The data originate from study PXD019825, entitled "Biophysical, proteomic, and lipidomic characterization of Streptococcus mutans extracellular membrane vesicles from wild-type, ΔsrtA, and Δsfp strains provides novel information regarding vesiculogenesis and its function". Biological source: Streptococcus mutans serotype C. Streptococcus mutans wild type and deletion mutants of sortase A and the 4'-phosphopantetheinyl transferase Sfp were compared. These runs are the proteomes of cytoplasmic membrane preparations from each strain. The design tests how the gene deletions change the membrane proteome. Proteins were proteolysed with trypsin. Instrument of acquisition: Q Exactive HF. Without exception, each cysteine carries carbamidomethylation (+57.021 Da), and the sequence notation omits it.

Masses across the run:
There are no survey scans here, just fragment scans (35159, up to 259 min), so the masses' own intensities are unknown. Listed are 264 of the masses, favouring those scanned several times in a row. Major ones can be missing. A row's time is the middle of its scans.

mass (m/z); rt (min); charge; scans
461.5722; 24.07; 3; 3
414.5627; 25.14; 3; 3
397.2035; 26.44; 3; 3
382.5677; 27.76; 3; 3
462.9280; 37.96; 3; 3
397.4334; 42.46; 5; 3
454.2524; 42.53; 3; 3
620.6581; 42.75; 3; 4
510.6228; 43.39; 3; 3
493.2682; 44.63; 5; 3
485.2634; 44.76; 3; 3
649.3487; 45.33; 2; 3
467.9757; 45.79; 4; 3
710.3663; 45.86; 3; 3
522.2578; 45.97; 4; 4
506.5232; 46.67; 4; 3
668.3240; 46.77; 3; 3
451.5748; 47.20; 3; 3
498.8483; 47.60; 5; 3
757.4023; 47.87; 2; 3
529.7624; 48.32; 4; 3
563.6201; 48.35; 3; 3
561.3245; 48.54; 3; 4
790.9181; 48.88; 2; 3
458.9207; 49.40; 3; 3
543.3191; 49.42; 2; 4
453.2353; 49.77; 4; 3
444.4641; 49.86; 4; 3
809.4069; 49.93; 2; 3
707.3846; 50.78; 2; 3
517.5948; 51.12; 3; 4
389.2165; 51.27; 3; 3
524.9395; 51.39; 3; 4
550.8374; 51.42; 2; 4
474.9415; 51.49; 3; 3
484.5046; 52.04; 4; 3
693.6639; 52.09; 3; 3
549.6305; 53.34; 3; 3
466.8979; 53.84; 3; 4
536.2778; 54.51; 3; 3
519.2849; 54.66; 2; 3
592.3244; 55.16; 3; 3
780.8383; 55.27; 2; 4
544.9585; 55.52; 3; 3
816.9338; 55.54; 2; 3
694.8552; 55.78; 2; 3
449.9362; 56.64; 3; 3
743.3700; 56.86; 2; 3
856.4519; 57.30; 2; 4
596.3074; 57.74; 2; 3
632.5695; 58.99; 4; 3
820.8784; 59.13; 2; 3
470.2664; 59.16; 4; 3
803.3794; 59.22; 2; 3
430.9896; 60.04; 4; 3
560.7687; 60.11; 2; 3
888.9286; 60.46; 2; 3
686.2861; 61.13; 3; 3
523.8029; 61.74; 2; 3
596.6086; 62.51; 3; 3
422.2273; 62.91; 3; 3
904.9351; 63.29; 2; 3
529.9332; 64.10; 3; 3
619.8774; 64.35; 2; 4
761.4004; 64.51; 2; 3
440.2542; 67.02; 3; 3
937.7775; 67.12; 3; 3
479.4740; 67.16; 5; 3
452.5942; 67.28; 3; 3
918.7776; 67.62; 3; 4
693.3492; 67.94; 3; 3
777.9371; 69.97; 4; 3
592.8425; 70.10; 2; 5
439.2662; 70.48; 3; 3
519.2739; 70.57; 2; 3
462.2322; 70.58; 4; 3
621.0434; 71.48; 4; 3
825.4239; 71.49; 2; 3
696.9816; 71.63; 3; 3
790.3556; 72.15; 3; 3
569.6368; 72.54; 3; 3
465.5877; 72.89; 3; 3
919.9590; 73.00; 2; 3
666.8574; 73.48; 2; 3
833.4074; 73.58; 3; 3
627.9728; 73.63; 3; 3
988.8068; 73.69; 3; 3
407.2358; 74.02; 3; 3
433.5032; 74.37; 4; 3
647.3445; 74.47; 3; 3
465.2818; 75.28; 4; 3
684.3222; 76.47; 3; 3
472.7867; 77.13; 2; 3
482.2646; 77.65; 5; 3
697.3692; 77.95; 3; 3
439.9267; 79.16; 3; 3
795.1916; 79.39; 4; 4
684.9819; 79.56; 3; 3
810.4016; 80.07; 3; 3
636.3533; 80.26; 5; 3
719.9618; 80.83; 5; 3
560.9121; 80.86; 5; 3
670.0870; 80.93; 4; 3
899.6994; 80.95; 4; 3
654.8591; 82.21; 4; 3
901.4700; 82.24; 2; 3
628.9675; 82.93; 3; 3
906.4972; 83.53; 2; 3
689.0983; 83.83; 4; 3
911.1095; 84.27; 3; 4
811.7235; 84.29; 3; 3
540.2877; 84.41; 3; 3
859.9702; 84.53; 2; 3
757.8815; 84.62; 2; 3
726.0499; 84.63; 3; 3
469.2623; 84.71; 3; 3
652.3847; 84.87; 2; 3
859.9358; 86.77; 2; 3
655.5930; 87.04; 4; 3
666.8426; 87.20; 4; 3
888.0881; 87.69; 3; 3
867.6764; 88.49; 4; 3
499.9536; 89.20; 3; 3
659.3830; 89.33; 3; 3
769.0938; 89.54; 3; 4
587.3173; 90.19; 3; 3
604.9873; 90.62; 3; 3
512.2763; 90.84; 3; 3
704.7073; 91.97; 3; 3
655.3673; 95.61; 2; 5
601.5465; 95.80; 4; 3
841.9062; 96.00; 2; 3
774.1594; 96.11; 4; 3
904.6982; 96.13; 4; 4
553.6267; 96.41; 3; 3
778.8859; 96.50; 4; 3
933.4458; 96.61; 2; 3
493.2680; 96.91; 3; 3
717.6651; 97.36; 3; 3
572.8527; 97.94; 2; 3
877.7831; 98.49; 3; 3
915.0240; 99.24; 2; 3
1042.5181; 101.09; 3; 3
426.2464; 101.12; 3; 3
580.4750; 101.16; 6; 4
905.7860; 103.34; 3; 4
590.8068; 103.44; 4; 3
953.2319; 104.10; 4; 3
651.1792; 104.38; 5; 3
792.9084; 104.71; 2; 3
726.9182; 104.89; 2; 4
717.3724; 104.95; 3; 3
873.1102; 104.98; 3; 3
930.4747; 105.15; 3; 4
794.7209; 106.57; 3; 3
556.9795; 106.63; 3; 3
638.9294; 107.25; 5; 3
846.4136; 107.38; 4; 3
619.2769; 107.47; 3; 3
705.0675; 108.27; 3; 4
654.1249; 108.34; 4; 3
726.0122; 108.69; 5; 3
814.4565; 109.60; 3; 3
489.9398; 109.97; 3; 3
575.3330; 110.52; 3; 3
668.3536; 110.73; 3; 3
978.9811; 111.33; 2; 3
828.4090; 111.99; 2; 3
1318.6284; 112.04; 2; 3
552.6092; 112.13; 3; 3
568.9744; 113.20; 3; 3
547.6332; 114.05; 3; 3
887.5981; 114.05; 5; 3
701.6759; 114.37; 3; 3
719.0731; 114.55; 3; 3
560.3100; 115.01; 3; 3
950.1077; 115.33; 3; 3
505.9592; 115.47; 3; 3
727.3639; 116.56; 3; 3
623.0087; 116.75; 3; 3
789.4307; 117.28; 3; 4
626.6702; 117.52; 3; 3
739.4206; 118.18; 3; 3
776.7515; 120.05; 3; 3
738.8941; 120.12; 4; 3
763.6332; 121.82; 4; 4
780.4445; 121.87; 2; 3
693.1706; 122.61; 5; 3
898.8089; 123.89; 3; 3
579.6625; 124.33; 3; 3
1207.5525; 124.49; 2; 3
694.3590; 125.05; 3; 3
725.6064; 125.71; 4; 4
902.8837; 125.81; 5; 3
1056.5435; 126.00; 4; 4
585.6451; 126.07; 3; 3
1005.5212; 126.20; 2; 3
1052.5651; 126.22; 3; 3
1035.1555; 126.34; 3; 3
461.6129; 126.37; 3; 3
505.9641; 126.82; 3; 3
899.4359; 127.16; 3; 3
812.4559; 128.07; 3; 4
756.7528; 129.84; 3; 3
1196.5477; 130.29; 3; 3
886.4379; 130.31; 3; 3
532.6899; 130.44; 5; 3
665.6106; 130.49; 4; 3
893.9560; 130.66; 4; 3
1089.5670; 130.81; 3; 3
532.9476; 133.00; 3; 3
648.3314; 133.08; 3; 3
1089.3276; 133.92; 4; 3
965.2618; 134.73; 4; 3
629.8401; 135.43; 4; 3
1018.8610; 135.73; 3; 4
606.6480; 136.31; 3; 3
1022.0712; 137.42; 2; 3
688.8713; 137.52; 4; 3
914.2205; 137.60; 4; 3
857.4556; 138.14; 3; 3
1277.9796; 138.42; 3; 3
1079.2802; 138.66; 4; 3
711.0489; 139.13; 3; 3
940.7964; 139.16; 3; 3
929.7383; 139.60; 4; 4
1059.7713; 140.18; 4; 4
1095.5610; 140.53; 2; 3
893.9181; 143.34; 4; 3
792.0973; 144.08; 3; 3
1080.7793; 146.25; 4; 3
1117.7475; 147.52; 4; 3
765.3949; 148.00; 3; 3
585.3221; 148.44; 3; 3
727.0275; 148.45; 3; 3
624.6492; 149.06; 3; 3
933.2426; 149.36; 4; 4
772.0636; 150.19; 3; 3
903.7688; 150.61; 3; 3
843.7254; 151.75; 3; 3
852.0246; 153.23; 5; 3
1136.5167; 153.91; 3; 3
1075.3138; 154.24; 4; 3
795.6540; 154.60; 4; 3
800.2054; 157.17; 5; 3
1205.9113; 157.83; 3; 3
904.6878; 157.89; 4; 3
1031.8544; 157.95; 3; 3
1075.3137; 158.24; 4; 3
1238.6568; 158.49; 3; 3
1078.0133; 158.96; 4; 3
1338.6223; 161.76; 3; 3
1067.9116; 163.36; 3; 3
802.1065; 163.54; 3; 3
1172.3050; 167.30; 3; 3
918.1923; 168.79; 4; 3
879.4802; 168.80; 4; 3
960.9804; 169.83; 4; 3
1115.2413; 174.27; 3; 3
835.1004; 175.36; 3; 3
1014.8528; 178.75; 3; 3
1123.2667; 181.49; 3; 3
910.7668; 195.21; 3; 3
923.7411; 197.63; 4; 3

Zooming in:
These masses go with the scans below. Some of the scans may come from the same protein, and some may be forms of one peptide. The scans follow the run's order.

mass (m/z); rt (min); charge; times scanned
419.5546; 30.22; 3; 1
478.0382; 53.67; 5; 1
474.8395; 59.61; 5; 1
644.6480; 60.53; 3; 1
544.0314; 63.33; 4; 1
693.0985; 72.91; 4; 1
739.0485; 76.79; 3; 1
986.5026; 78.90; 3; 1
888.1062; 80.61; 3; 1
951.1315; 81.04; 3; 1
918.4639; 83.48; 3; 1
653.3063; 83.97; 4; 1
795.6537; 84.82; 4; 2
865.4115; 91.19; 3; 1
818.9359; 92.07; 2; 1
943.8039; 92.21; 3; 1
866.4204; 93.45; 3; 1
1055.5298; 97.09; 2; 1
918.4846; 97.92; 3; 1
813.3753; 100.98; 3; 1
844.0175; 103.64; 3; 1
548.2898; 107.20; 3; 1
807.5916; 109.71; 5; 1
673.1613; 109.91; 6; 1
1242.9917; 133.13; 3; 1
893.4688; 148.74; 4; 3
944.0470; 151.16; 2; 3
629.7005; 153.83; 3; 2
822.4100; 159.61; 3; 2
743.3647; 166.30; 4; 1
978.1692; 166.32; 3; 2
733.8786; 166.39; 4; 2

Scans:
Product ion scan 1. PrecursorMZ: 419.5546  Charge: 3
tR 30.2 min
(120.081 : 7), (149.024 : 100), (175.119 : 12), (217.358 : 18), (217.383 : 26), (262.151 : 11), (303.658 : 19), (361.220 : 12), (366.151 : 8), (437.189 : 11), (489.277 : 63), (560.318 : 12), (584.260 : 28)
Suggested sequence: NNHAFLAGAVSR
Est. probability: 99%
Competing matches: none
Source protein: Probable manganese-dependent inorganic pyrophosphatase (ppaC, O68579)
Ion assignments: Imm-F (120.081), y1 (175.119), y2 (262.151), y3 (361.220), b3 (366.151), b4 (437.189), y5 (489.277), y6 (560.318), b5 (584.260)

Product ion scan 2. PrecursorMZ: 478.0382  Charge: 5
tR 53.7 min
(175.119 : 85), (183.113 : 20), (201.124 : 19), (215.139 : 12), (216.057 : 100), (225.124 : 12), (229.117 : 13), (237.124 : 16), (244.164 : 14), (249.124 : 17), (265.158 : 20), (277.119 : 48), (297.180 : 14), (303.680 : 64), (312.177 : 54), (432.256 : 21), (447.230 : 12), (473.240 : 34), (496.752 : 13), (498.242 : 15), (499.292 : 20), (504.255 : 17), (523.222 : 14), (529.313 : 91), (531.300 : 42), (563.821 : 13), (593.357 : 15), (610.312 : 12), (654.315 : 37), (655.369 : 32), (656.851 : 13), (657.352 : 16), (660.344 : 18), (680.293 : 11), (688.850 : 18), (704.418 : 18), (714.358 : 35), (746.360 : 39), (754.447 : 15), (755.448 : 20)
Suggested sequence: FELTYIGADGEEHRPVM[Oxidation]IHR
Est. probability: 90%
Competing matches: none
Source protein: Threonine--tRNA ligase (thrS, Q8DT12)
Ion assignments: y1 (175.119), a2 (249.124), b2 (277.119), y2 (312.177), b4-H2O (473.240), y8-CH4SO++ (499.292), y8++ (531.300), b5 (654.315), y11-CH4SO++ (656.851), y11-CH4SO++ iso1 (657.352), y10++ (660.344), y11++ (688.850), y6-CH4SO (704.418), y12-CH4SO++ (714.358), y12++ (746.360)

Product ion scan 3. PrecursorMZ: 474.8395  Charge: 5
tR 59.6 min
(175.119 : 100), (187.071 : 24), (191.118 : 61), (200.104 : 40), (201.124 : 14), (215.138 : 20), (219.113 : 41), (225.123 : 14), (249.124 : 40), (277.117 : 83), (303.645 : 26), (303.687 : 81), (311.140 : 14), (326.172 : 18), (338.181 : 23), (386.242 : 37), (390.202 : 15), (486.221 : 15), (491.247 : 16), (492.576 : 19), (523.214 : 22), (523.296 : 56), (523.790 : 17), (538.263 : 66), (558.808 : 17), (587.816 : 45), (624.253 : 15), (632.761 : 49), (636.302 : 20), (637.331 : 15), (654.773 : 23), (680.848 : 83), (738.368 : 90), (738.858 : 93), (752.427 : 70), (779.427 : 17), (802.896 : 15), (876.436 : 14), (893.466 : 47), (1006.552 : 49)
Compared with scan 2, this peptide measures about 15.99 Da lighter. Recurring here: that scan's b2 and y1. Shifted by that mass, divided by the ion's charge: scan 2's y8++ to 523.296, y11++ to 680.848, y12++ to 738.368.
Suggested sequence: FELTYIGADGEEHRPVMIHR
Est. probability: 90%
Competing matches: none
Source protein: Threonine--tRNA ligase (thrS, Q8DT12)
Ion assignments: y1 (175.119), int(AD) (187.071), int(LT) (215.138), a2 (249.124), b2 (277.117), b3 (390.202), b4 (491.247), y12+++ (492.576), y8++ (523.296), y9++ (587.816), b5-H2O (636.302), y11++ (680.848), y12++ (738.368), y6 (752.427)

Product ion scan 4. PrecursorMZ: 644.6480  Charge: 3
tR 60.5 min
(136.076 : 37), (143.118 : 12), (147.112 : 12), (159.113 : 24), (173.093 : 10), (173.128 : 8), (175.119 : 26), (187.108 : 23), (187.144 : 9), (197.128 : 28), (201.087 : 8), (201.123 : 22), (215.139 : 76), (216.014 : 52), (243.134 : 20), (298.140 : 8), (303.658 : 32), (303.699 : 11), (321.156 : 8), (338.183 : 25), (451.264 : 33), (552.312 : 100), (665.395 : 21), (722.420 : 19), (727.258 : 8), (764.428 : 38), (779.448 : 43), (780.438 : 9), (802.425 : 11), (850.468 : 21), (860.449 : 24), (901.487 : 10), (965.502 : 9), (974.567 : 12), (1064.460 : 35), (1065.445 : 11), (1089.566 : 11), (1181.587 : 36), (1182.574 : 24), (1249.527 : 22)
Suggested sequence: ELIEEHSEDAGGLTIYR
Est. probability: 99%
Competing matches: none
Source protein: Threonine--tRNA ligase (thrS, Q8DT12)
Ion assignments: Imm-Y (136.076), y1 (175.119), a2 (215.139), b2 (243.134), y2-NH3 (321.156), y2 (338.183), y3 (451.264), y4 (552.312), y5 (665.395), y6 (722.420), y7 (779.448), y8 (850.468), y9 (965.502), b9-H2O (1064.460), y11 (1181.587), b12-H2O (1249.527)

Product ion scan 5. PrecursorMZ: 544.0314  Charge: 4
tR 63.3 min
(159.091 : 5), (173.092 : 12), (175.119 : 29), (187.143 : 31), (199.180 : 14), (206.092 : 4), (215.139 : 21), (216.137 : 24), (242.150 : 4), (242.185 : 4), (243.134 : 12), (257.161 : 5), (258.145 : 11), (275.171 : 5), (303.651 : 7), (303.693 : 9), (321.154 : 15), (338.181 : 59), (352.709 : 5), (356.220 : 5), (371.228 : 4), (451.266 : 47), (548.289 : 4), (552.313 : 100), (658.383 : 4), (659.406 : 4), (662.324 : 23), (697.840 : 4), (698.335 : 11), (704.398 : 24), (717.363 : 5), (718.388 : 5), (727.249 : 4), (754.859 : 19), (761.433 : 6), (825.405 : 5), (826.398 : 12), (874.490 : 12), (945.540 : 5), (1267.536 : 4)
Relative to scan 4, this peptide measures about 241.17 Da heavier. Shared peaks include that scan's y1, y2, y3 and y4.
Suggested sequence: KLELIEEHSEDAGGLTIYR
Est. probability: 99%
Competing matches: none
Source protein: Threonine--tRNA ligase (thrS, Q8DT12)
Ion assignments: y1 (175.119), int(LT-CO) (187.143), int(LT) (215.139), b2 (242.185), int(LE) (243.134), y2-NH3 (321.154), y2 (338.181), y6-H2O++ (352.709), b3 (371.228), y3 (451.266), y4 (552.313), b11++ (662.324), b12++ (697.840), y6-H2O (704.398), b14++ (754.859), y7-H2O (761.433)

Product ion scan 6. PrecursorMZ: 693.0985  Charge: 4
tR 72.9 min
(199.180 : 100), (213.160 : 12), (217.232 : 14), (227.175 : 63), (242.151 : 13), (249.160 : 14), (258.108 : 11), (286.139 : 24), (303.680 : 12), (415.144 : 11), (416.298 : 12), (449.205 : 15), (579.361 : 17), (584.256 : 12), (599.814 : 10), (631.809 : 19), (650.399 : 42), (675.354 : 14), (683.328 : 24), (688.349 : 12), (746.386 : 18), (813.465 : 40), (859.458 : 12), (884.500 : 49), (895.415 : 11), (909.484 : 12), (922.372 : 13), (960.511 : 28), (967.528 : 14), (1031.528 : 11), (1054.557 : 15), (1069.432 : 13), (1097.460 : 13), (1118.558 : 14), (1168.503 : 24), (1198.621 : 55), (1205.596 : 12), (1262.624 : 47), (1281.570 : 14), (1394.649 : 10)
Suggested sequence: ILVFGHQNPDSDAIGSSM[Oxidation]AYAYLKR
Est. probability: 99%
Competing matches: none
Source protein: Probable manganese-dependent inorganic pyrophosphatase (ppaC, O68579)
Ion assignments: a2 (199.180), int(LV) (213.160), b2 (227.175), int(AIG) (242.151), int(PDSD) (415.144), y3 (416.298), y4 (579.361), y11-CH4SO++ (599.814), y11++ (631.809), y5 (650.399), y12++ (688.349), y6 (813.465), y7 (884.500), b8 (909.484), y8-CH4SO (967.528), y8 (1031.528), y9 (1118.558), y11-CH4SO (1198.621), y10 (1205.596), y11 (1262.624), b13 (1394.649)

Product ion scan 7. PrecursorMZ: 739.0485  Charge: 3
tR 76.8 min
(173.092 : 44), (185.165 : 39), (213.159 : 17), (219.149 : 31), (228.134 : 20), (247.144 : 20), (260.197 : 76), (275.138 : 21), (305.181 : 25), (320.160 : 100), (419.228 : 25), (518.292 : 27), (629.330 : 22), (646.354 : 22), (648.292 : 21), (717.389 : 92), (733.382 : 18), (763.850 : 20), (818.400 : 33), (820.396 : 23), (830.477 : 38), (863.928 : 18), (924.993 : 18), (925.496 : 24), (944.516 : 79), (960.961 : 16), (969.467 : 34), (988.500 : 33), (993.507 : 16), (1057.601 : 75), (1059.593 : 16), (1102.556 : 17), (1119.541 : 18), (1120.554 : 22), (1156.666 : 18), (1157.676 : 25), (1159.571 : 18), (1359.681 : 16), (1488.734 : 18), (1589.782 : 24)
Suggested sequence: QTHTESIAEFRENILADIK
Est. probability: 60%
Competing matches: none
Source protein: Threonine--tRNA ligase (thrS, Q8DT12), if the peptide is right
Ion assignments: y2 (260.197), p-NH3+++ (733.382), b13-NH3++ (763.850), b14-NH3++ (820.396), y16++ (924.993), y16++ iso1 (925.496), b17-H2O++ (969.467), y17++ (993.507)
Probable second peptide in the scan: TAFVLNIAQNVGTK, 2+, precursor 738.41. Ions: b2 (173.092), y3 (305.181), b3 (320.160), b4 (419.228), y5 (518.292), b6 (646.354), y7 (717.389), b8 (830.477), y9 (944.516), y10 (1057.601), y11 (1156.666)

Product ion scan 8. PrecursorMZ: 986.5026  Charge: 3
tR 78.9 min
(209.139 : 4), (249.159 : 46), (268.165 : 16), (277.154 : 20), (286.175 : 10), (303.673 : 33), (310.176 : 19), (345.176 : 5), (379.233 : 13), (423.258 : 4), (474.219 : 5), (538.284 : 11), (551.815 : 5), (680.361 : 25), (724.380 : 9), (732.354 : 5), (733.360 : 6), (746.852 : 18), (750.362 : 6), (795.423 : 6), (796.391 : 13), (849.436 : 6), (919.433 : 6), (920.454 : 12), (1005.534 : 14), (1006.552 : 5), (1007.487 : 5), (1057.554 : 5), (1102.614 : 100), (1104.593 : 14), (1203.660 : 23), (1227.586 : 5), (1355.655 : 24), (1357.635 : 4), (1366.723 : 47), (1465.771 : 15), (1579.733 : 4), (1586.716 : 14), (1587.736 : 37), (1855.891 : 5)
Suggested sequence: YITDKEVASGYQHVYTPPIASVDLYK
Est. probability: 99%
Competing matches: none
Source protein: Threonine--tRNA ligase (thrS, Q8DT12)
Ion assignments: a2 (249.159), b2 (277.154), y2 (310.176), int(TDK) (345.176), int(PPIA) (379.233), y3 (423.258), int(TDKE) (474.219), y4 (538.284), y10++ (551.815), y6 (724.380), b6-H2O (732.354), b13++ (746.852), b6 (750.362), y7 (795.423), b14++ (796.391), b7 (849.436), b16-H2O++ (919.433), b9 (1007.487), y10 (1102.614), y11 (1203.660), b11 (1227.586), b12 (1355.655), y12 (1366.723), y13 (1465.771), b16 (1855.891)

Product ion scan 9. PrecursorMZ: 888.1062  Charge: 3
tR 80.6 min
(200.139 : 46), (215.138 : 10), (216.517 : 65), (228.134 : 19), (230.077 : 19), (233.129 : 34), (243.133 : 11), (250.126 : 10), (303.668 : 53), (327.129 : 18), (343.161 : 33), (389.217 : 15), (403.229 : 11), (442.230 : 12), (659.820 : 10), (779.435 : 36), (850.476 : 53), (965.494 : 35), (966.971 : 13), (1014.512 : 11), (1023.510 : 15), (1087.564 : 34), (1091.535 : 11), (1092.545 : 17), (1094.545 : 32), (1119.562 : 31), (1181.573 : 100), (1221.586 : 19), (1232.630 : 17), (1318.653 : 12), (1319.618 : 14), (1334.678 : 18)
Relative to scan 4, this peptide measures about 730.37 Da heavier. Recurring here: that scan's y7, y8, y9 and y11.
Suggested sequence: NDPYKLELIEEHSEDAGGLTIYR
Est. probability: 90%
Competing matches: none
Source protein: Threonine--tRNA ligase (thrS, Q8DT12)
Ion assignments: int(GGL) (228.134), b2 (230.077), b3 (327.129), int(PYK) (389.217), y12++ (659.820), y7 (779.435), y8 (850.476), y9 (965.494), y18-NH3++ (1014.512), y10 (1094.545), y11 (1181.573), y12 (1318.653)

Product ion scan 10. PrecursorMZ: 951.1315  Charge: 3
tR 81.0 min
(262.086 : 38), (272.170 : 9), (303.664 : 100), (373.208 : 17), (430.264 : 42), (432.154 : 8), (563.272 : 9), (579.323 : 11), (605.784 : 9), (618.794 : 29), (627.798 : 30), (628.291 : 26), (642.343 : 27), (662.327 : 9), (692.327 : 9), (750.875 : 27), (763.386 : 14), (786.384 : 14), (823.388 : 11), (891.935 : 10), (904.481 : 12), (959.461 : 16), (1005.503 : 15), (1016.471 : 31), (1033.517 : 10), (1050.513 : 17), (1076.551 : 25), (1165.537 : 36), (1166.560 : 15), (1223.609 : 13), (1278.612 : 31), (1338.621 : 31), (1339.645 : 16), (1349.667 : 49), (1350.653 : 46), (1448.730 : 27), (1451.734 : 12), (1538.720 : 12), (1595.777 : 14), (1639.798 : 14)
Suggested sequence: VREMTLNDGHTFVALDQVEDEFKR at M+2
Est. probability: 90%
Competing matches: none
Source protein: Threonine--tRNA ligase (thrS, Q8DT12)
Ion assignments: y4 (579.323), b11-H2O++ (618.794), b11++ (627.798), b12-H2O++ (692.327), b13++ (750.875), b14++ (786.384), y6 (823.388), b16-NH3++ (891.935), b8 (959.461), b18-NH3++ (1005.503), b9 (1016.471), y8 (1050.513), y9 (1165.537), y10 (1278.612), y11 (1349.667), y12 (1448.730), y13 (1595.777)

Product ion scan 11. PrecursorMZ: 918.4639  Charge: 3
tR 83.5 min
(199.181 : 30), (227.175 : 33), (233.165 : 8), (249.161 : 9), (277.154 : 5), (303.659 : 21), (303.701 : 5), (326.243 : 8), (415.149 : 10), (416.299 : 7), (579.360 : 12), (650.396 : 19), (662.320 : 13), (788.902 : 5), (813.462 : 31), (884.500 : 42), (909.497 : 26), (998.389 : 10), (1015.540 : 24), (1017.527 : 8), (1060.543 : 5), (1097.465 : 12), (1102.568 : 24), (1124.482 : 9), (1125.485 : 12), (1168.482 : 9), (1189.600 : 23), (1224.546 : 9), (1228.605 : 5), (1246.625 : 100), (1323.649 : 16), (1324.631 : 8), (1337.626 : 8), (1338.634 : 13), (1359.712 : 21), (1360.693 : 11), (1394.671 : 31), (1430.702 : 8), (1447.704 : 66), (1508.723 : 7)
Relative to scan 6, the neutral mass is about 16.00 Da lighter. Shared peaks include scan 6's b2, b8, b13, y3, y4, y5, y6 and y7. Moved by the same mass: scan 6's y8 to 1015.540, y9 to 1102.568, y10 to 1189.600, y11 to 1246.625.
Suggested sequence: ILVFGHQNPDSDAIGSSMAYAYLKR
Est. probability: 99%
Competing matches: none
Source protein: Probable manganese-dependent inorganic pyrophosphatase (ppaC, O68579)
Ion assignments: a2 (199.181), b2 (227.175), int(YL-CO) (249.161), int(YL) (277.154), b3 (326.243), int(PDSD) (415.149), y3 (416.299), y4 (579.360), y5 (650.396), b12++ (662.320), y6 (813.462), y7 (884.500), b8 (909.497), y8 (1015.540), y9 (1102.568), y10 (1189.600), y11-H2O (1228.605), y11 (1246.625), b12 (1323.649), y12 (1359.712), b13 (1394.671)

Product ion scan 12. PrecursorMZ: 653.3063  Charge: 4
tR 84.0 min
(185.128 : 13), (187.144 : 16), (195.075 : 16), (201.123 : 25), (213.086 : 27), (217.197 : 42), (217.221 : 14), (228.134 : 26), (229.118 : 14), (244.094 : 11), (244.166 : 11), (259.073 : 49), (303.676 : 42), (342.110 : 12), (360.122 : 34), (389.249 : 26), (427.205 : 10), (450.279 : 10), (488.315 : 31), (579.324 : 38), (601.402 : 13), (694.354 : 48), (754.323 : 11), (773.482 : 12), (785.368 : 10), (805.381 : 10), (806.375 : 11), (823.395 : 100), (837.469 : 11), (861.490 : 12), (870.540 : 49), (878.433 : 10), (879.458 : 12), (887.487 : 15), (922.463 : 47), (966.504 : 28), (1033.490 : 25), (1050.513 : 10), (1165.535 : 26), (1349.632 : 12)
Suggested sequence: EM[Oxidation]TLNDGHTFVALDQVEDEFKR
Est. probability: 90%
Competing matches: none
Source protein: Threonine--tRNA ligase (thrS, Q8DT12)
Ion assignments: int(AL) (185.128), int(LD-CO) (201.123), b2-CH4SO (213.086), int(LN) (228.134), int(LD) (229.118), int(DQ) (244.094), b2-H2O (259.073), b3-H2O (360.122), y3 (450.279), y4 (579.324), y5 (694.354), y6-H2O (805.381), y6-NH3 (806.375), y6 (823.395), y7 (922.463), y8-NH3 (1033.490), y8 (1050.513), y9 (1165.535)

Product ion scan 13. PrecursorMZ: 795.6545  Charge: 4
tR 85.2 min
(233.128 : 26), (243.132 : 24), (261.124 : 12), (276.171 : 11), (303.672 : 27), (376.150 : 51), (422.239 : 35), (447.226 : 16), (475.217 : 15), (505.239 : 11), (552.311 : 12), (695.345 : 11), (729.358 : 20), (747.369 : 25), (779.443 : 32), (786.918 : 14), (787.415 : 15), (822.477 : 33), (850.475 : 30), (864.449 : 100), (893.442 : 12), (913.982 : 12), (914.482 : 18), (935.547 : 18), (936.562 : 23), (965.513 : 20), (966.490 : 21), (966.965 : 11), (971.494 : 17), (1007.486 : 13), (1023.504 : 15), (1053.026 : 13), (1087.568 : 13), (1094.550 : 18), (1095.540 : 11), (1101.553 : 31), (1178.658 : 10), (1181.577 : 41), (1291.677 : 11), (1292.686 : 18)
Relative to scan 9, this peptide measures about 517.29 Da heavier. Shared peaks include that scan's y7, y8, y9, y10 and y11. Moved by the same mass: that scan's b2 to 747.369 (b6 here).
Suggested sequence: EIFKNDPYKLELIEEHSEDAGGLTIYR
Est. probability: 90%
Competing matches: none
Source protein: Threonine--tRNA ligase (thrS, Q8DT12)
Ion assignments: b2 (243.132), int(DPY) (376.150), int(FKND) (505.239), y4 (552.311), b6-H2O (729.358), b6 (747.369), y7 (779.443), y8 (850.475), y16-NH3++ (893.442), y9 (965.513), y17++ (966.490), b8 (1007.486), y10 (1094.550), y11 (1181.577)

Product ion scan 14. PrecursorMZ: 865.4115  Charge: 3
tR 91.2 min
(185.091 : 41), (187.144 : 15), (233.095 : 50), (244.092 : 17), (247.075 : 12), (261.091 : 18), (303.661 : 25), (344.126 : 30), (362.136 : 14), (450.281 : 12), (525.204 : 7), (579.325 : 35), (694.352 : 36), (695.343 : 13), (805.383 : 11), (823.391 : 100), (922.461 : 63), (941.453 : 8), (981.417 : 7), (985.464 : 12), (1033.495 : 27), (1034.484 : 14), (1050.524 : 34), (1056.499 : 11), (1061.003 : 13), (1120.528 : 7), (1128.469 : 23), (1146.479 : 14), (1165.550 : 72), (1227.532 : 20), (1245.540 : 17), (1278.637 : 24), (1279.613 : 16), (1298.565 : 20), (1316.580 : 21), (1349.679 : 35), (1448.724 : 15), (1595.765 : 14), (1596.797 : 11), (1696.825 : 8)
Compared with scan 12, this peptide measures about 15.98 Da lighter. Recurring here: scan 12's y3, y4, y5, y6, y7, y8 and y9.
Suggested sequence: EMTLNDGHTFVALDQVEDEFKR
Est. probability: 99%
Competing matches: none
Source protein: Threonine--tRNA ligase (thrS, Q8DT12)
Ion assignments: a2 (233.095), int(DQ) (244.092), b2 (261.091), b3-H2O (344.126), b3 (362.136), y3 (450.281), y4 (579.325), y5 (694.352), y6-H2O (805.383), y6 (823.391), y7 (922.461), b9-H2O (981.417), y8-NH3 (1033.495), y8 (1050.524), b10-H2O (1128.469), b10 (1146.479), y9 (1165.550), b11-H2O (1227.532), b11 (1245.540), y10 (1278.637), b12-H2O (1298.565), b12 (1316.580), y11 (1349.679), y12 (1448.724), y14 (1696.825)

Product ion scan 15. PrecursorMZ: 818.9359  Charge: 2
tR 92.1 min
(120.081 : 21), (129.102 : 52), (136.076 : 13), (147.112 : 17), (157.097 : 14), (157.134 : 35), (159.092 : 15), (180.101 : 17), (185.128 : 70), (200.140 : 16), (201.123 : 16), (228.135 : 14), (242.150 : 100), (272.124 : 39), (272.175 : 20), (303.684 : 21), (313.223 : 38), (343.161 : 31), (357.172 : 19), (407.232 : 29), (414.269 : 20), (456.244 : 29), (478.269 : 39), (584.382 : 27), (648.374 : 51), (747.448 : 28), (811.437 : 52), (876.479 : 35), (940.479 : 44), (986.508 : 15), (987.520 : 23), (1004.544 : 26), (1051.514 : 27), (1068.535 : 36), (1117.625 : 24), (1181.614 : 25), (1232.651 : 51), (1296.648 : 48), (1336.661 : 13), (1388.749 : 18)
Suggested sequence: IAGVDLQEYGLAM[Oxidation]LK
Est. probability: 99%
Competing matches: none
Source protein: Probable manganese-dependent inorganic pyrophosphatase (ppaC, O68579)
Ion assignments: y1-H2O (129.102), Imm-Y (136.076), y1 (147.112), int(GV) (157.097), a2 (157.134), b2 (185.128), int(AGV) (228.135), b3 (242.150), int(GVD) (272.124), int(AGVD) (343.161), y3 (407.232), y4-CH4SO (414.269), b5 (456.244), y4 (478.269), y6 (648.374), y7 (811.437), y8-CH4SO (876.479), y8 (940.479), y9-CH4SO (1004.544), y9-NH3 (1051.514), y9 (1068.535), y10-CH4SO (1117.625), y10 (1181.614), y11-CH4SO (1232.651), y11 (1296.648), y13-CH4SO (1388.749)

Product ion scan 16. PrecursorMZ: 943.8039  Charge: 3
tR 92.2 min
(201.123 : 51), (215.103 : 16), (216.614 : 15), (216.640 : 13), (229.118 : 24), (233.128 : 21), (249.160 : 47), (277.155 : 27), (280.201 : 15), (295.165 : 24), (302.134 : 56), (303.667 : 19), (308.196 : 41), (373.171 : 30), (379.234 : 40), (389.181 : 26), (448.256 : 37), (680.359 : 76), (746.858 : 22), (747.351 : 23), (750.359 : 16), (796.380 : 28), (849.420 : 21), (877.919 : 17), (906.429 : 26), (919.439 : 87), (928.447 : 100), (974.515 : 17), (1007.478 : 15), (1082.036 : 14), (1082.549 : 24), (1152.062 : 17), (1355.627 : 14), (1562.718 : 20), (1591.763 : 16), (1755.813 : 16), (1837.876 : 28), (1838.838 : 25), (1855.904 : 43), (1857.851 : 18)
Relative to scan 8, this peptide measures about 128.10 Da lighter. Shared peaks include scan 8's b2, b6, b7, b12, b13++, b14++ and b16. Moved by the same mass: scan 8's y3 to 295.165 (y2 here), y10 to 974.515 (y9 here).
Suggested sequence: YITDKEVASGYQHVYTPPIASVDLY
Est. probability: 90%
Competing matches: none
Source protein: Threonine--tRNA ligase (thrS, Q8DT12)
Ion assignments: int(EV-CO) (201.123), int(VD) (215.103), int(EV) (229.118), a2 (249.160), b2 (277.155), y2 (295.165), int(SVD) (302.134), int(PPI) (308.196), int(DKE) (373.171), int(PPIA) (379.234), b13++ (746.858), b6 (750.359), b14++ (796.380), b7 (849.420), b15++ (877.919), b16-H2O++ (919.439), b16++ (928.447), y9 (974.515), b19++ (1082.036), b21-H2O++ (1152.062), b12 (1355.627), b14 (1591.763), b16-H2O (1837.876), b16-NH3 (1838.838), b16 (1855.904)

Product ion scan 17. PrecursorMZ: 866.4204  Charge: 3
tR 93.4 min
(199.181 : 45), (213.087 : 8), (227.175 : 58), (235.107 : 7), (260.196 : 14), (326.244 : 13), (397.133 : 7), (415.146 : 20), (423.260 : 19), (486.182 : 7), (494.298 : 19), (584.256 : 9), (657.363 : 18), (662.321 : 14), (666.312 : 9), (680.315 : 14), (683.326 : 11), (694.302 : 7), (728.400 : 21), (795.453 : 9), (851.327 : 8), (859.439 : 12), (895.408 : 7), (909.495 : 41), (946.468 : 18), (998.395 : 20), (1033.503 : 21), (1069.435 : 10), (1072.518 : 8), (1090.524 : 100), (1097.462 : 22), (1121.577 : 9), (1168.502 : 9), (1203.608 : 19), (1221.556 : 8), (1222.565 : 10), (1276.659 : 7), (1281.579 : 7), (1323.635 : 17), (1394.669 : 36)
Relative to scan 11, the neutral mass is about 156.13 Da lighter. Shared peaks include that scan's b2, b3, b8, b12, b12++ and b13. Moved by the same mass: that scan's y12 to 1203.608 (y11 here).
Suggested sequence: ILVFGHQNPDSDAIGSSMAYAYLK
Est. probability: 90%
Competing matches: none
Source protein: Probable manganese-dependent inorganic pyrophosphatase (ppaC, O68579)
Ion assignments: a2 (199.181), int(PD) (213.087), b2 (227.175), int(AY) (235.107), y2 (260.196), b3 (326.244), int(PDSD) (415.146), y3 (423.260), int(PDSDA) (486.182), y4 (494.298), y5 (657.363), b12++ (662.321), y6 (728.400), b7 (795.453), y7 (859.439), b8 (909.495), y8 (946.468), y9 (1033.503), y10-H2O (1072.518), y10 (1090.524), b10 (1121.577), y11 (1203.608), b12 (1323.635), b13 (1394.669)

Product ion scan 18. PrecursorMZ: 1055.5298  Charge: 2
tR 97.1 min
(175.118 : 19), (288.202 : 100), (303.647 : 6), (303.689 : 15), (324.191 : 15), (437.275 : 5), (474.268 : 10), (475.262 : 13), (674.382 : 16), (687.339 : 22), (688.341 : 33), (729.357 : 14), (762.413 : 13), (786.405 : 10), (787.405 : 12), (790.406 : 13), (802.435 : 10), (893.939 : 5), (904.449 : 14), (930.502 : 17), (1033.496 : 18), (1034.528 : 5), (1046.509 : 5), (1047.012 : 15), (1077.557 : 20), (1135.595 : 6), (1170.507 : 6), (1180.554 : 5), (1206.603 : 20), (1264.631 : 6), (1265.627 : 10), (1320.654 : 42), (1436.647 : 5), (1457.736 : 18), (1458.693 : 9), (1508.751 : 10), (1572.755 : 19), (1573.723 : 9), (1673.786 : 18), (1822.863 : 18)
Suggested sequence: [Gln->pyro-Glu]-QVILTDHNEFQQSIADIR
Est. probability: 99%
Competing matches: none
Source protein: Probable manganese-dependent inorganic pyrophosphatase (ppaC, O68579)
Ion assignments: y1 (175.118), y2 (288.202), b3 (324.191), b4 (437.275), y4 (474.268), y6 (674.382), y12++ (729.357), a7 (762.413), b7 (790.406), y7 (802.435), y15++ (893.939), b8 (904.449), y8 (930.502), b9 (1033.496), p-H2O++ (1046.509), p-NH3++ (1047.012), y9 (1077.557), b10 (1180.554), y10 (1206.603), y11 (1320.654), y13 (1572.755), y14 (1673.786), b16 (1822.863)

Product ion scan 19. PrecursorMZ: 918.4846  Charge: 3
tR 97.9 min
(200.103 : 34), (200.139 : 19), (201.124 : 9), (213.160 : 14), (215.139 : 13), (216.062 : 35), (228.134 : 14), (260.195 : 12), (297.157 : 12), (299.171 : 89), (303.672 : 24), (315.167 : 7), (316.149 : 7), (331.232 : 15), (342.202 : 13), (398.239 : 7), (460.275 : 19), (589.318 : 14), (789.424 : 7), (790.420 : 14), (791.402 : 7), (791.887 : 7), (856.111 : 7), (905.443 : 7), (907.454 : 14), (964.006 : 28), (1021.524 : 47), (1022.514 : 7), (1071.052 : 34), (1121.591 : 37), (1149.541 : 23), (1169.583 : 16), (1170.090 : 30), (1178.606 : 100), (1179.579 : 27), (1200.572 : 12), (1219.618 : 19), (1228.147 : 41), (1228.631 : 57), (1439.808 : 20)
Suggested sequence: VAQVNTVDINEVLERQNEIEEAIK
Est. probability: 90%
Competing matches: none
Source protein: Probable manganese-dependent inorganic pyrophosphatase (ppaC, O68579)
Ion assignments: int(AQ) (200.103), int(QV-CO) (200.139), int(TV) (201.124), int(VL) (213.160), int(QV) (228.134), y2 (260.195), int(VNT-H2O) (297.157), b3 (299.171), int(VNT) (315.167), int(TVD) (316.149), y3 (331.232), int(EVL) (342.202), b4 (398.239), y4 (460.275), y5 (589.318), y15++ (907.454), y16++ (964.006), y17++ (1021.524), y18++ (1071.052), y19++ (1121.591), y20-H2O++ (1169.583), y20-NH3++ (1170.090), y20++ (1178.606), y21-NH3++ (1219.618), y21++ (1228.147)

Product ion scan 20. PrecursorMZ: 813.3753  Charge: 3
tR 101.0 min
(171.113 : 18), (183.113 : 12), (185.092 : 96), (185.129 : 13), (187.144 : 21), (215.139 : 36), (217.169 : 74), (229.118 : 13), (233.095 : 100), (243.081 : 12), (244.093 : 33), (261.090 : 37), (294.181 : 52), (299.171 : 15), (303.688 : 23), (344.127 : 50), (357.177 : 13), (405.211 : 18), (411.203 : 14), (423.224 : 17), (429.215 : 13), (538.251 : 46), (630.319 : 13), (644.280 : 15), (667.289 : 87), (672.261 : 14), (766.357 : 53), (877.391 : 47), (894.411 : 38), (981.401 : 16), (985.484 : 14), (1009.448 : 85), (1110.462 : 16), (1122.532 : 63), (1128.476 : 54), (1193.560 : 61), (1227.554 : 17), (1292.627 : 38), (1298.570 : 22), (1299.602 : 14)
Relative to scan 14, the neutral mass is about 156.11 Da lighter. The peaks in common include scan 14's b2. Moved by the same mass: that scan's y3 to 294.181 (y2 here), y4 to 423.224 (y3 here), y5 to 538.251 (y4 here), y6 to 667.289 (y5 here), y7 to 766.357 (y6 here).
Suggested sequence: EMTLNDGHTFVALDQVEDEFK
Est. probability: 99%
Competing matches: none
Source protein: Threonine--tRNA ligase (thrS, Q8DT12)
Ion assignments: int(VA) (171.113), int(AL) (185.129), int(TL-CO) (187.144), int(TL) (215.139), int(LD) (229.118), a2 (233.095), b2-H2O (243.081), int(DQ) (244.093), b2 (261.090), y2 (294.181), b3-H2O (344.127), int(LDQ) (357.177), y3-H2O (405.211), y3 (423.224), y4 (538.251), y5 (667.289), y6 (766.357), y7-NH3 (877.391), y7 (894.411), b9-H2O (981.401), y8 (1009.448), y9 (1122.532), b10-H2O (1128.476), y10 (1193.560), b11-H2O (1227.554), y11 (1292.627), b12-H2O (1298.570)

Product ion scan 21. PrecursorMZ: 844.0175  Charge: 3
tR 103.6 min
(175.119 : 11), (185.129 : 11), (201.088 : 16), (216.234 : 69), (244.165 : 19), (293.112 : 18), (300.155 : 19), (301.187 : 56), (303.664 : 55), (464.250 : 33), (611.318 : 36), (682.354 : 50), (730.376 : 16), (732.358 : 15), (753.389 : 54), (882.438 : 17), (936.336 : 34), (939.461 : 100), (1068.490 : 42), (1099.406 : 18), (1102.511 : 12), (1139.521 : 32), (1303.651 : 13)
Suggested sequence: AAMDDM[Oxidation]GLDYYEAEGEAAFYGPK
Est. probability: 50%
Competing matches: AAM[Oxidation]DDMGLDYYEAEGEAAFYGPK [45%]
The peaks do not settle the modification site.
Source protein: Threonine--tRNA ligase (thrS, Q8DT12)
Ion assignments (best match): int(EA) (201.088), y2 (244.165), int(YE) (293.112), y3 (301.187), y4 (464.250), y5 (611.318), y6 (682.354), y7 (753.389), y8 (882.438), b9 (936.336), y9 (939.461), y10 (1068.490), b10 (1099.406), y11 (1139.521)

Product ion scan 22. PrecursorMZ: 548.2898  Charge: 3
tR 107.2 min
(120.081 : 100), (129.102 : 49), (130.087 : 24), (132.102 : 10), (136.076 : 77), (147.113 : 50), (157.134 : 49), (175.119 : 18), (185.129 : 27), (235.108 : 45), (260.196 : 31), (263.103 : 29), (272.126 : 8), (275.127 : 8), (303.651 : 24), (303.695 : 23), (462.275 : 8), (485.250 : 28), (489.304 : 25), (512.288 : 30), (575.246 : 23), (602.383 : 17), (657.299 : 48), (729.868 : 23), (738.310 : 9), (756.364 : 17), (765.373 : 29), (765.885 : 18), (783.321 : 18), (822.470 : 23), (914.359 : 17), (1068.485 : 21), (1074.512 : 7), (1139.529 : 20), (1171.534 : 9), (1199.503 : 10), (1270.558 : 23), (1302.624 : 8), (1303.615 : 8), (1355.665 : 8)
Relative to scan 15, this peptide measures about 5.99 Da heavier. Recurring here: scan 15's b2 and y1. Moved by the same mass: that scan's y9 to 1074.512, y11 to 1302.624.
Suggested sequence: IAGVDLQEYGLAMLK with a sodium ion in place of a proton (+21.982 Da) (unlocalised)
Est. probability: 90%
Competing matches: none
Source protein: Probable manganese-dependent inorganic pyrophosphatase (ppaC, O68579)
Ion assignments: y1-H2O (129.102), y1-NH3 (130.087), Imm-Y (136.076), y1 (147.113), a2 (157.134), b2 (185.129), y2 (260.196), y4 (462.275), y13++ (729.868), y14++ (765.373), b10 (1068.485), y9 (1074.512), y11 (1302.624)

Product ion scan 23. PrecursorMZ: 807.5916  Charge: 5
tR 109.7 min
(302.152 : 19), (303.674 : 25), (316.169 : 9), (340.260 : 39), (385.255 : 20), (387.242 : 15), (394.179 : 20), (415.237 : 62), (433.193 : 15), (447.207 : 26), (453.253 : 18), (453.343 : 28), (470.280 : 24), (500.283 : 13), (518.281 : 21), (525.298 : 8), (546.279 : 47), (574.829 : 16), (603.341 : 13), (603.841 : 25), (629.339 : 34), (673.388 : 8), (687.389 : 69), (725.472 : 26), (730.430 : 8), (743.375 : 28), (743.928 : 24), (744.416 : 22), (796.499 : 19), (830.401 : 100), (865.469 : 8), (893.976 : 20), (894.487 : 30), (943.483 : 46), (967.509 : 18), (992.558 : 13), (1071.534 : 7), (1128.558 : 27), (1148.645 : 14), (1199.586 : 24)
Suggested sequence: RLFPDIHLGVGPAIQDGFYYDTDNEAGQISNEDLPR at M+1
Est. probability: 75%
Competing matches: RLFPDIHLGVGPAIQDGFYYDTDN[Deamidated]EAGQISNEDLPR [20%]
The extra dalton could be deamidation or an isotope peak.
Source protein: Threonine--tRNA ligase (thrS, Q8DT12)
Ion assignments (best match): y3 (385.255), y4 (500.283), b9++ (525.298), b10++ (574.829), b11++ (603.341), b11++ iso1 (603.841), b5 (629.339), b13++ (687.389), y6 (743.375), b14++ (743.928), y7 (830.401), b16++ (865.469), b17++ (893.976), y8 (943.483), b18++ (967.509), b8 (992.558), y9 (1071.534), y10 (1128.558), b10 (1148.645), y11 (1199.586)

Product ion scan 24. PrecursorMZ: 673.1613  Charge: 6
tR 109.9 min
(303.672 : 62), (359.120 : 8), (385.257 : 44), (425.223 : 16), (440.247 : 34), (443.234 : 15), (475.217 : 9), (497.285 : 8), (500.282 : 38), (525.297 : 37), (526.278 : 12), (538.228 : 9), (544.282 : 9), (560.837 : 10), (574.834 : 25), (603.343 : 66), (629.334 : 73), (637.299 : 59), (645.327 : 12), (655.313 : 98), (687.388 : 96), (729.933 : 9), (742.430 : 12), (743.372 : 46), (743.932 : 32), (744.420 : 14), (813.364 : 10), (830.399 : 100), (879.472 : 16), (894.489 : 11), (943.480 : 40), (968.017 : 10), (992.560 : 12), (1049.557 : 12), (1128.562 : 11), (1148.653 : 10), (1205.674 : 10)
Suggested sequence: RLFPDIHLGVGPAIQDGFYYDTDNEAGQISNEDLPR at M+1
Est. probability: 75%
Competing matches: RLFPDIHLGVGPAIQDGFYYDTDN[Deamidated]EAGQISNEDLPR [10%]; RLFPDIHLGVGPAIQ[Deamidated]DGFYYDTDNEAGQISNEDLPR [5%]
Source protein: Threonine--tRNA ligase (thrS, Q8DT12)
Ion assignments (best match): int(DNE) (359.120), y3 (385.257), b7++ (440.247), b4-NH3 (497.285), y4 (500.282), b9++ (525.297), b10++ (574.834), b11++ (603.343), b5 (629.334), b13++ (687.388), b6 (742.430), y6 (743.372), b14++ (743.932), y7-NH3 (813.364), y7 (830.399), b7 (879.472), y8 (943.480), b8 (992.560), y10 (1128.562), b10 (1148.653), b11 (1205.674)

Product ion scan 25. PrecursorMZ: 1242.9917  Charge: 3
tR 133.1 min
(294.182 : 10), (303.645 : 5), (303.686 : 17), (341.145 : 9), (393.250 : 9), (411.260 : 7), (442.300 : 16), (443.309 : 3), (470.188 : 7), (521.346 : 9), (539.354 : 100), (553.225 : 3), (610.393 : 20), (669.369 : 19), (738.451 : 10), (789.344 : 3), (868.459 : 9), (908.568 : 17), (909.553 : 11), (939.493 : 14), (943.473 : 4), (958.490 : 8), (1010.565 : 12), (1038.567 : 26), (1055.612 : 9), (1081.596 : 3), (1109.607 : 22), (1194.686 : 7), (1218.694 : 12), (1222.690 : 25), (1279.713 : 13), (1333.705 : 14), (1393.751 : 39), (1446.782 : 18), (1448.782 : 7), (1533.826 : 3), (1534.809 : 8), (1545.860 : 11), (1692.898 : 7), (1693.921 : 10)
Suggested sequence: RQLGVDAQAVALGNPNEETAFVLDYFGIQAPPVVK
Est. probability: 99%
Competing matches: none
Source protein: Probable manganese-dependent inorganic pyrophosphatase (ppaC, O68579)
Ion assignments: int(PPV) (294.182), int(PNE) (341.145), int(PPVV) (393.250), y4 (442.300), int(PNEE) (470.188), y5 (539.354), y6 (610.393), b6 (669.369), y7 (738.451), b8 (868.459), y9 (908.568), b9 (939.493), a10 (1010.565), b10 (1038.567), y10 (1055.612), b11 (1109.607), a12 (1194.686), y11 (1218.694), b12 (1222.690), b13 (1279.713), y12 (1333.705), b14 (1393.751), y13 (1446.782), y14 (1545.860)

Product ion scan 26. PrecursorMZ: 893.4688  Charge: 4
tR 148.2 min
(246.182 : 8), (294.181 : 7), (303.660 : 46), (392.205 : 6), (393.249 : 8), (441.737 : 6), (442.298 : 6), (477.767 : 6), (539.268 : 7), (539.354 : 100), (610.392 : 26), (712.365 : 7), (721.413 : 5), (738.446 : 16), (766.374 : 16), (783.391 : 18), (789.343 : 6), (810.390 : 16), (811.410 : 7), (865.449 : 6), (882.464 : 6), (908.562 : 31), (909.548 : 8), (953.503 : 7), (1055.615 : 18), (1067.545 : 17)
Relative to scan 25, this peptide measures about 156.11 Da lighter. Recurring here: that scan's y4, y5, y6, y7, y9 and y10. Moved by the same mass: scan 25's b8 to 712.365 (b7 here), b9 to 783.391 (b8 here), b10 to 882.464 (b9 here), b11 to 953.503 (b10 here).
Suggested sequence: QLGVDAQAVALGNPNEETAFVLDYFGIQAPPVVK
Est. probability: 90%
Competing matches: none
Source protein: Probable manganese-dependent inorganic pyrophosphatase (ppaC, O68579)
Ion assignments: y2 (246.182), int(PPV) (294.181), int(PPVV) (393.249), y4 (442.298), y5 (539.354), y6 (610.392), b7 (712.365), y7-NH3 (721.413), y7 (738.446), b8-NH3 (766.374), b8 (783.391), b9-NH3 (865.449), b9 (882.464), y9 (908.562), b10 (953.503), y10 (1055.615)

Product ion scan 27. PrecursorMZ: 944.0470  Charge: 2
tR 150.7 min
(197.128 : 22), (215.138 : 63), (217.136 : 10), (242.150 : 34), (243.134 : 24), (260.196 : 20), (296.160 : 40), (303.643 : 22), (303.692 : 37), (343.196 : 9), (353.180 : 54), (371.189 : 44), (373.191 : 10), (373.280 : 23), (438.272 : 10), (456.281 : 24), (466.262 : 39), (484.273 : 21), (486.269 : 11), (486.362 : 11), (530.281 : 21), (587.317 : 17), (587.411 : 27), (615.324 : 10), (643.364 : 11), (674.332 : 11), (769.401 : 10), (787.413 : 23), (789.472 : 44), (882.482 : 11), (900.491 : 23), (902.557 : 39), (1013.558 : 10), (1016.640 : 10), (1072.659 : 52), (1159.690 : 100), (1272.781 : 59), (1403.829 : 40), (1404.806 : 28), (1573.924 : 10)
Suggested sequence: EIAGLMLSGLISDTLLLK
Est. probability: 99%
Competing matches: none
Source protein: a variant or close relative of Probable manganese-dependent inorganic pyrophosphatase (ppaC, O68579)
Ion assignments: a2 (215.138), int(IAG) (242.150), b2 (243.134), y2 (260.196), b3-H2O (296.160), a4 (343.196), b4-H2O (353.180), b4 (371.189), int(AGLM) (373.191), y3 (373.280), a5 (456.281), b5-H2O (466.262), b5 (484.273), y4 (486.362), a6 (587.317), y5 (587.411), b6 (615.324), y7 (789.472), y8 (902.557), y10 (1072.659), y11 (1159.690), y12 (1272.781), y13 (1403.829), y15 (1573.924)

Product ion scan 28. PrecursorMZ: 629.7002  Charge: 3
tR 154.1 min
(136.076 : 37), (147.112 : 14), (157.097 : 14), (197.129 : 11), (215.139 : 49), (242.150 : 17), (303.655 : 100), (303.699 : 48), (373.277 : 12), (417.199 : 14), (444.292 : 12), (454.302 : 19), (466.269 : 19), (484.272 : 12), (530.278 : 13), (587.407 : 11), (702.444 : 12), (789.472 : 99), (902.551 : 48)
The same neutral mass as scan 27, at another charge, but 3 min later. Recurring here: that scan's b5, y3, y5, y7 and y8.
Suggested sequence: EIAGLMLSGLISDTLLLK
Est. probability: 90%
Competing matches: none
Source protein: a variant or close relative of Probable manganese-dependent inorganic pyrophosphatase (ppaC, O68579)
Ion assignments: y1 (147.112), a2 (215.139), int(IAG) (242.150), y3 (373.277), int(ISDT) (417.199), b5-H2O (466.269), b5 (484.272), y5 (587.407), y6 (702.444), y7 (789.472), y8 (902.551)

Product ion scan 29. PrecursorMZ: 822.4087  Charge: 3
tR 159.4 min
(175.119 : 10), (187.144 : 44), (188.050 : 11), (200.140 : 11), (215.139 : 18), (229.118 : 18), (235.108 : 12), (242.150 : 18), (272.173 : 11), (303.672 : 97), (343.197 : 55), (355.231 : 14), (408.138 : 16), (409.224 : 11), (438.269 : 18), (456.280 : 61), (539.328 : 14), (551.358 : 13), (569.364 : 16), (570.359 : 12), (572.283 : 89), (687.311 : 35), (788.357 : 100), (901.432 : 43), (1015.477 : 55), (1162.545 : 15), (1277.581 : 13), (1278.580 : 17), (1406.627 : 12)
Suggested sequence: TLQLIIDVYEDFNLTDYSFR
Est. probability: 99%
Competing matches: none
Source protein: Threonine--tRNA ligase (thrS, Q8DT12)
Ion assignments: y1 (175.119), a2 (187.144), b2 (215.139), int(ID) (229.118), int(SF) (235.108), int(LQ) (242.150), b3 (343.197), int(LQL) (355.231), int(YED) (408.138), y3 (409.224), b4-H2O (438.269), b4 (456.280), b5-H2O (551.358), b5 (569.364), y4 (572.283), y5 (687.311), y6 (788.357), y7 (901.432), y8 (1015.477), y9 (1162.545), y10 (1277.581), y10 iso1 (1278.580), y11 (1406.627)

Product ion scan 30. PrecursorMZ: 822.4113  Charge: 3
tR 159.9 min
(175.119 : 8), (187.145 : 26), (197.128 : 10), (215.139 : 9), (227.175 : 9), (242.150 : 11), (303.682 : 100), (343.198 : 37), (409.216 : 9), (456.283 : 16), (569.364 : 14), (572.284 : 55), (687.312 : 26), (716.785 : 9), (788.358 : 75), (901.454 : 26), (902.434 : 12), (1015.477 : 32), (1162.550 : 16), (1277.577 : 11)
The same precursor as scan 29. Recurring here: scan 29's y1, y3, y4, y5, y6, y8, y9 and y10.
Suggested sequence: TLQLIIDVYEDFNLTDYSFR
Est. probability: 99%
Competing matches: none
Source protein: Threonine--tRNA ligase (thrS, Q8DT12)
Ion assignments: y1 (175.119), a2 (187.145), b2-H2O (197.128), b2 (215.139), int(LI) (227.175), int(LQ) (242.150), b3 (343.198), y3 (409.216), b4 (456.283), b5 (569.364), y4 (572.284), y5 (687.312), y6 (788.358), y7 (901.454), y8 (1015.477), y9 (1162.550), y10 (1277.577)

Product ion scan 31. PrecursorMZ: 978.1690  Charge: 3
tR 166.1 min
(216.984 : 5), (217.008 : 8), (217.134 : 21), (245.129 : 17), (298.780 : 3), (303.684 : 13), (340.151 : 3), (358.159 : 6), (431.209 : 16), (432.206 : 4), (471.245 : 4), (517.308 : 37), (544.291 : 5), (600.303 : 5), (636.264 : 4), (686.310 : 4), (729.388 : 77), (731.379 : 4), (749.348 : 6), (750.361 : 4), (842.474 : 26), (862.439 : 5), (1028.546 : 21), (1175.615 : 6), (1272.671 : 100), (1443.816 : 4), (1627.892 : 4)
Suggested sequence: ELDLFMISQEVGQGLPFWLPDGATIR
Est. probability: 90%
Competing matches: none
Source protein: Threonine--tRNA ligase (thrS, Q8DT12)
Ion assignments: int(MI) (245.129), b3-H2O (340.151), b3 (358.159), int(PFW) (431.209), b4 (471.245), y5 (517.308), int(LPFW) (544.291), b5-H2O (600.303), y7 (729.388), b6 (749.348), y8 (842.474), b7 (862.439), y9 (1028.546), y10 (1175.615), y11 (1272.671)

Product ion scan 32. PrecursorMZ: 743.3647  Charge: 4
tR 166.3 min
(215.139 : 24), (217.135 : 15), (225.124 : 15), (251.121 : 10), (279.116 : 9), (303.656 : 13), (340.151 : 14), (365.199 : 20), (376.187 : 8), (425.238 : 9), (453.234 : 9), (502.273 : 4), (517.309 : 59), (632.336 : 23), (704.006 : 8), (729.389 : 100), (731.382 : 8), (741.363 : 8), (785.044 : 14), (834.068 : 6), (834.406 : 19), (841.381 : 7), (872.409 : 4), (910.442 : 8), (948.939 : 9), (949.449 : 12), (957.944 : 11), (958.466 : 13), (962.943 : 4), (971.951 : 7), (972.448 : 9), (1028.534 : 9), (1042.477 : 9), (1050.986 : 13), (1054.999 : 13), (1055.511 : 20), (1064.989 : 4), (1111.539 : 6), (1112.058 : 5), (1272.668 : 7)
Suggested sequence: ELDLFMISQEVGQGLPFWLPDGATIR and a calcium ion in place of two protons (+37.947 Da), position not fixed by the fragments
Est. probability: 40%
Competing matches: none
Source protein: Threonine--tRNA ligase (thrS, Q8DT12), if the peptide is right
Ion assignments: a2 (215.139), b2-H2O (225.124), int(FM-CO) (251.121), int(FM) (279.116), b3-H2O (340.151), y7++ (365.199), int(DLF) (376.187), b4-H2O (453.234), y5 (517.309), y6 (632.336), y7 (729.389), y9 (1028.534), y19++ (1054.999), y20++ (1111.539), y11 (1272.668)

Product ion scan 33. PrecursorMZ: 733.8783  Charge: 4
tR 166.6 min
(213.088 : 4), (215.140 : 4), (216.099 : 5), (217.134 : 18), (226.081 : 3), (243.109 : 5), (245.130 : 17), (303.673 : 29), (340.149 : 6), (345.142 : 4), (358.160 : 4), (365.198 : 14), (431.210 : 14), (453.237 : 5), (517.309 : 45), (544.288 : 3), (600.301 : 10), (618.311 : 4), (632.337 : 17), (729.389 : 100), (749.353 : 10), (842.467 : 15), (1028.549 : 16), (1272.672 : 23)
The same neutral mass as scan 31, at another charge. The peaks in common include scan 31's b3, b6, y5, y7, y8, y9 and y11.
Suggested sequence: ELDLFMISQEVGQGLPFWLPDGATIR
Est. probability: 90%
Competing matches: none
Source protein: Threonine--tRNA ligase (thrS, Q8DT12)
Ion assignments: int(PD) (213.088), a2 (215.140), int(SQ) (216.099), int(GQG) (243.109), int(MI) (245.130), b3-H2O (340.149), int(SQE) (345.142), b3 (358.160), y7++ (365.198), int(PFW) (431.210), b4-H2O (453.237), y5 (517.309), int(LPFW) (544.288), b5-H2O (600.301), b5 (618.311), y6 (632.337), y7 (729.389), b6 (749.353), y8 (842.467), y9 (1028.549), y11 (1272.672)

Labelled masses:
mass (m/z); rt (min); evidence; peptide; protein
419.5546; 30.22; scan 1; NNHAFLAGAVSR; ppaC
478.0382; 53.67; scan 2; FELTYIGADGEEHRPVM[Oxidation]IHR; thrS
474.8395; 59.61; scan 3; FELTYIGADGEEHRPVMIHR; thrS
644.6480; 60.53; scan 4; ELIEEHSEDAGGLTIYR; thrS
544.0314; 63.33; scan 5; KLELIEEHSEDAGGLTIYR; thrS
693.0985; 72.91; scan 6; ILVFGHQNPDSDAIGSSM[Oxidation]AYAYLKR; ppaC
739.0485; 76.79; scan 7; QTHTESIAEFRENILADIK (uncertain); thrS, if the peptide is right
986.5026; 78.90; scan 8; YITDKEVASGYQHVYTPPIASVDLYK; thrS
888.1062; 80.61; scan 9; NDPYKLELIEEHSEDAGGLTIYR; thrS
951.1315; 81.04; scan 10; VREMTLNDGHTFVALDQVEDEFKR at M+2; thrS
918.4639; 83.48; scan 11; ILVFGHQNPDSDAIGSSMAYAYLKR; ppaC
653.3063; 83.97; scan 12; EM[Oxidation]TLNDGHTFVALDQVEDEFKR; thrS
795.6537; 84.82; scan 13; EIFKNDPYKLELIEEHSEDAGGLTIYR; thrS
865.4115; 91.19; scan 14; EMTLNDGHTFVALDQVEDEFKR; thrS
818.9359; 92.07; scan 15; IAGVDLQEYGLAM[Oxidation]LK; ppaC
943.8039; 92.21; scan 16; YITDKEVASGYQHVYTPPIASVDLY; thrS
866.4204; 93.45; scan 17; ILVFGHQNPDSDAIGSSMAYAYLK; ppaC
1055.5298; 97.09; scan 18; [Gln->pyro-Glu]-QVILTDHNEFQQSIADIR; ppaC
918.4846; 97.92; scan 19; VAQVNTVDINEVLERQNEIEEAIK; ppaC
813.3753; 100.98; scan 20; EMTLNDGHTFVALDQVEDEFK; thrS
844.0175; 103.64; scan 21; AAMDDM[Oxidation]GLDYYEAEGEAAFYGPK (site uncertain); thrS
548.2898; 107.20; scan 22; IAGVDLQEYGLAMLK, carrying a sodium ion in place of a proton (+21.982 Da) at an undetermined site; ppaC
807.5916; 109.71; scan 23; RLFPDIHLGVGPAIQDGFYYDTDNEAGQISNEDLPR at M+1 (uncertain); thrS
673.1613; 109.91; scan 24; RLFPDIHLGVGPAIQDGFYYDTDNEAGQISNEDLPR at M+1 (modification uncertain); thrS
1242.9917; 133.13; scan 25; RQLGVDAQAVALGNPNEETAFVLDYFGIQAPPVVK; ppaC
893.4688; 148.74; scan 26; QLGVDAQAVALGNPNEETAFVLDYFGIQAPPVVK; ppaC
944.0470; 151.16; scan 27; EIAGLMLSGLISDTLLLK; a variant or close relative of ppaC
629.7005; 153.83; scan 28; EIAGLMLSGLISDTLLLK; a variant or close relative of ppaC
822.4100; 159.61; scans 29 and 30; TLQLIIDVYEDFNLTDYSFR; thrS
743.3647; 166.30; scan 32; ELDLFMISQEVGQGLPFWLPDGATIR with a calcium ion in place of two protons (+37.947 Da) (unlocalised) (only a guess); thrS, if the peptide is right
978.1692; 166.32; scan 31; ELDLFMISQEVGQGLPFWLPDGATIR; thrS
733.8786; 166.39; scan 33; ELDLFMISQEVGQGLPFWLPDGATIR; thrS

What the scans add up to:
- Scans 1, 6, 11, 15, 17, 18, 19, 22, 25, 26, 27 and 28: 9 peptides of Probable manganese-dependent inorganic pyrophosphatase (ppaC, O68579) or of its close relatives.
- Scans 2, 3, 4, 5, 8, 9, 10, 12, 13, 14, 16, 20, 21, 23, 24, 29, 30, 31 and 33: 14 peptides of Threonine--tRNA ligase (thrS, Q8DT12). These scans cover residues 85-120, 147-173, 249-274, 280-305, 378-421, 449-471 and 499-518 of its 649 residues. Scans 7 and 32 may belong here too.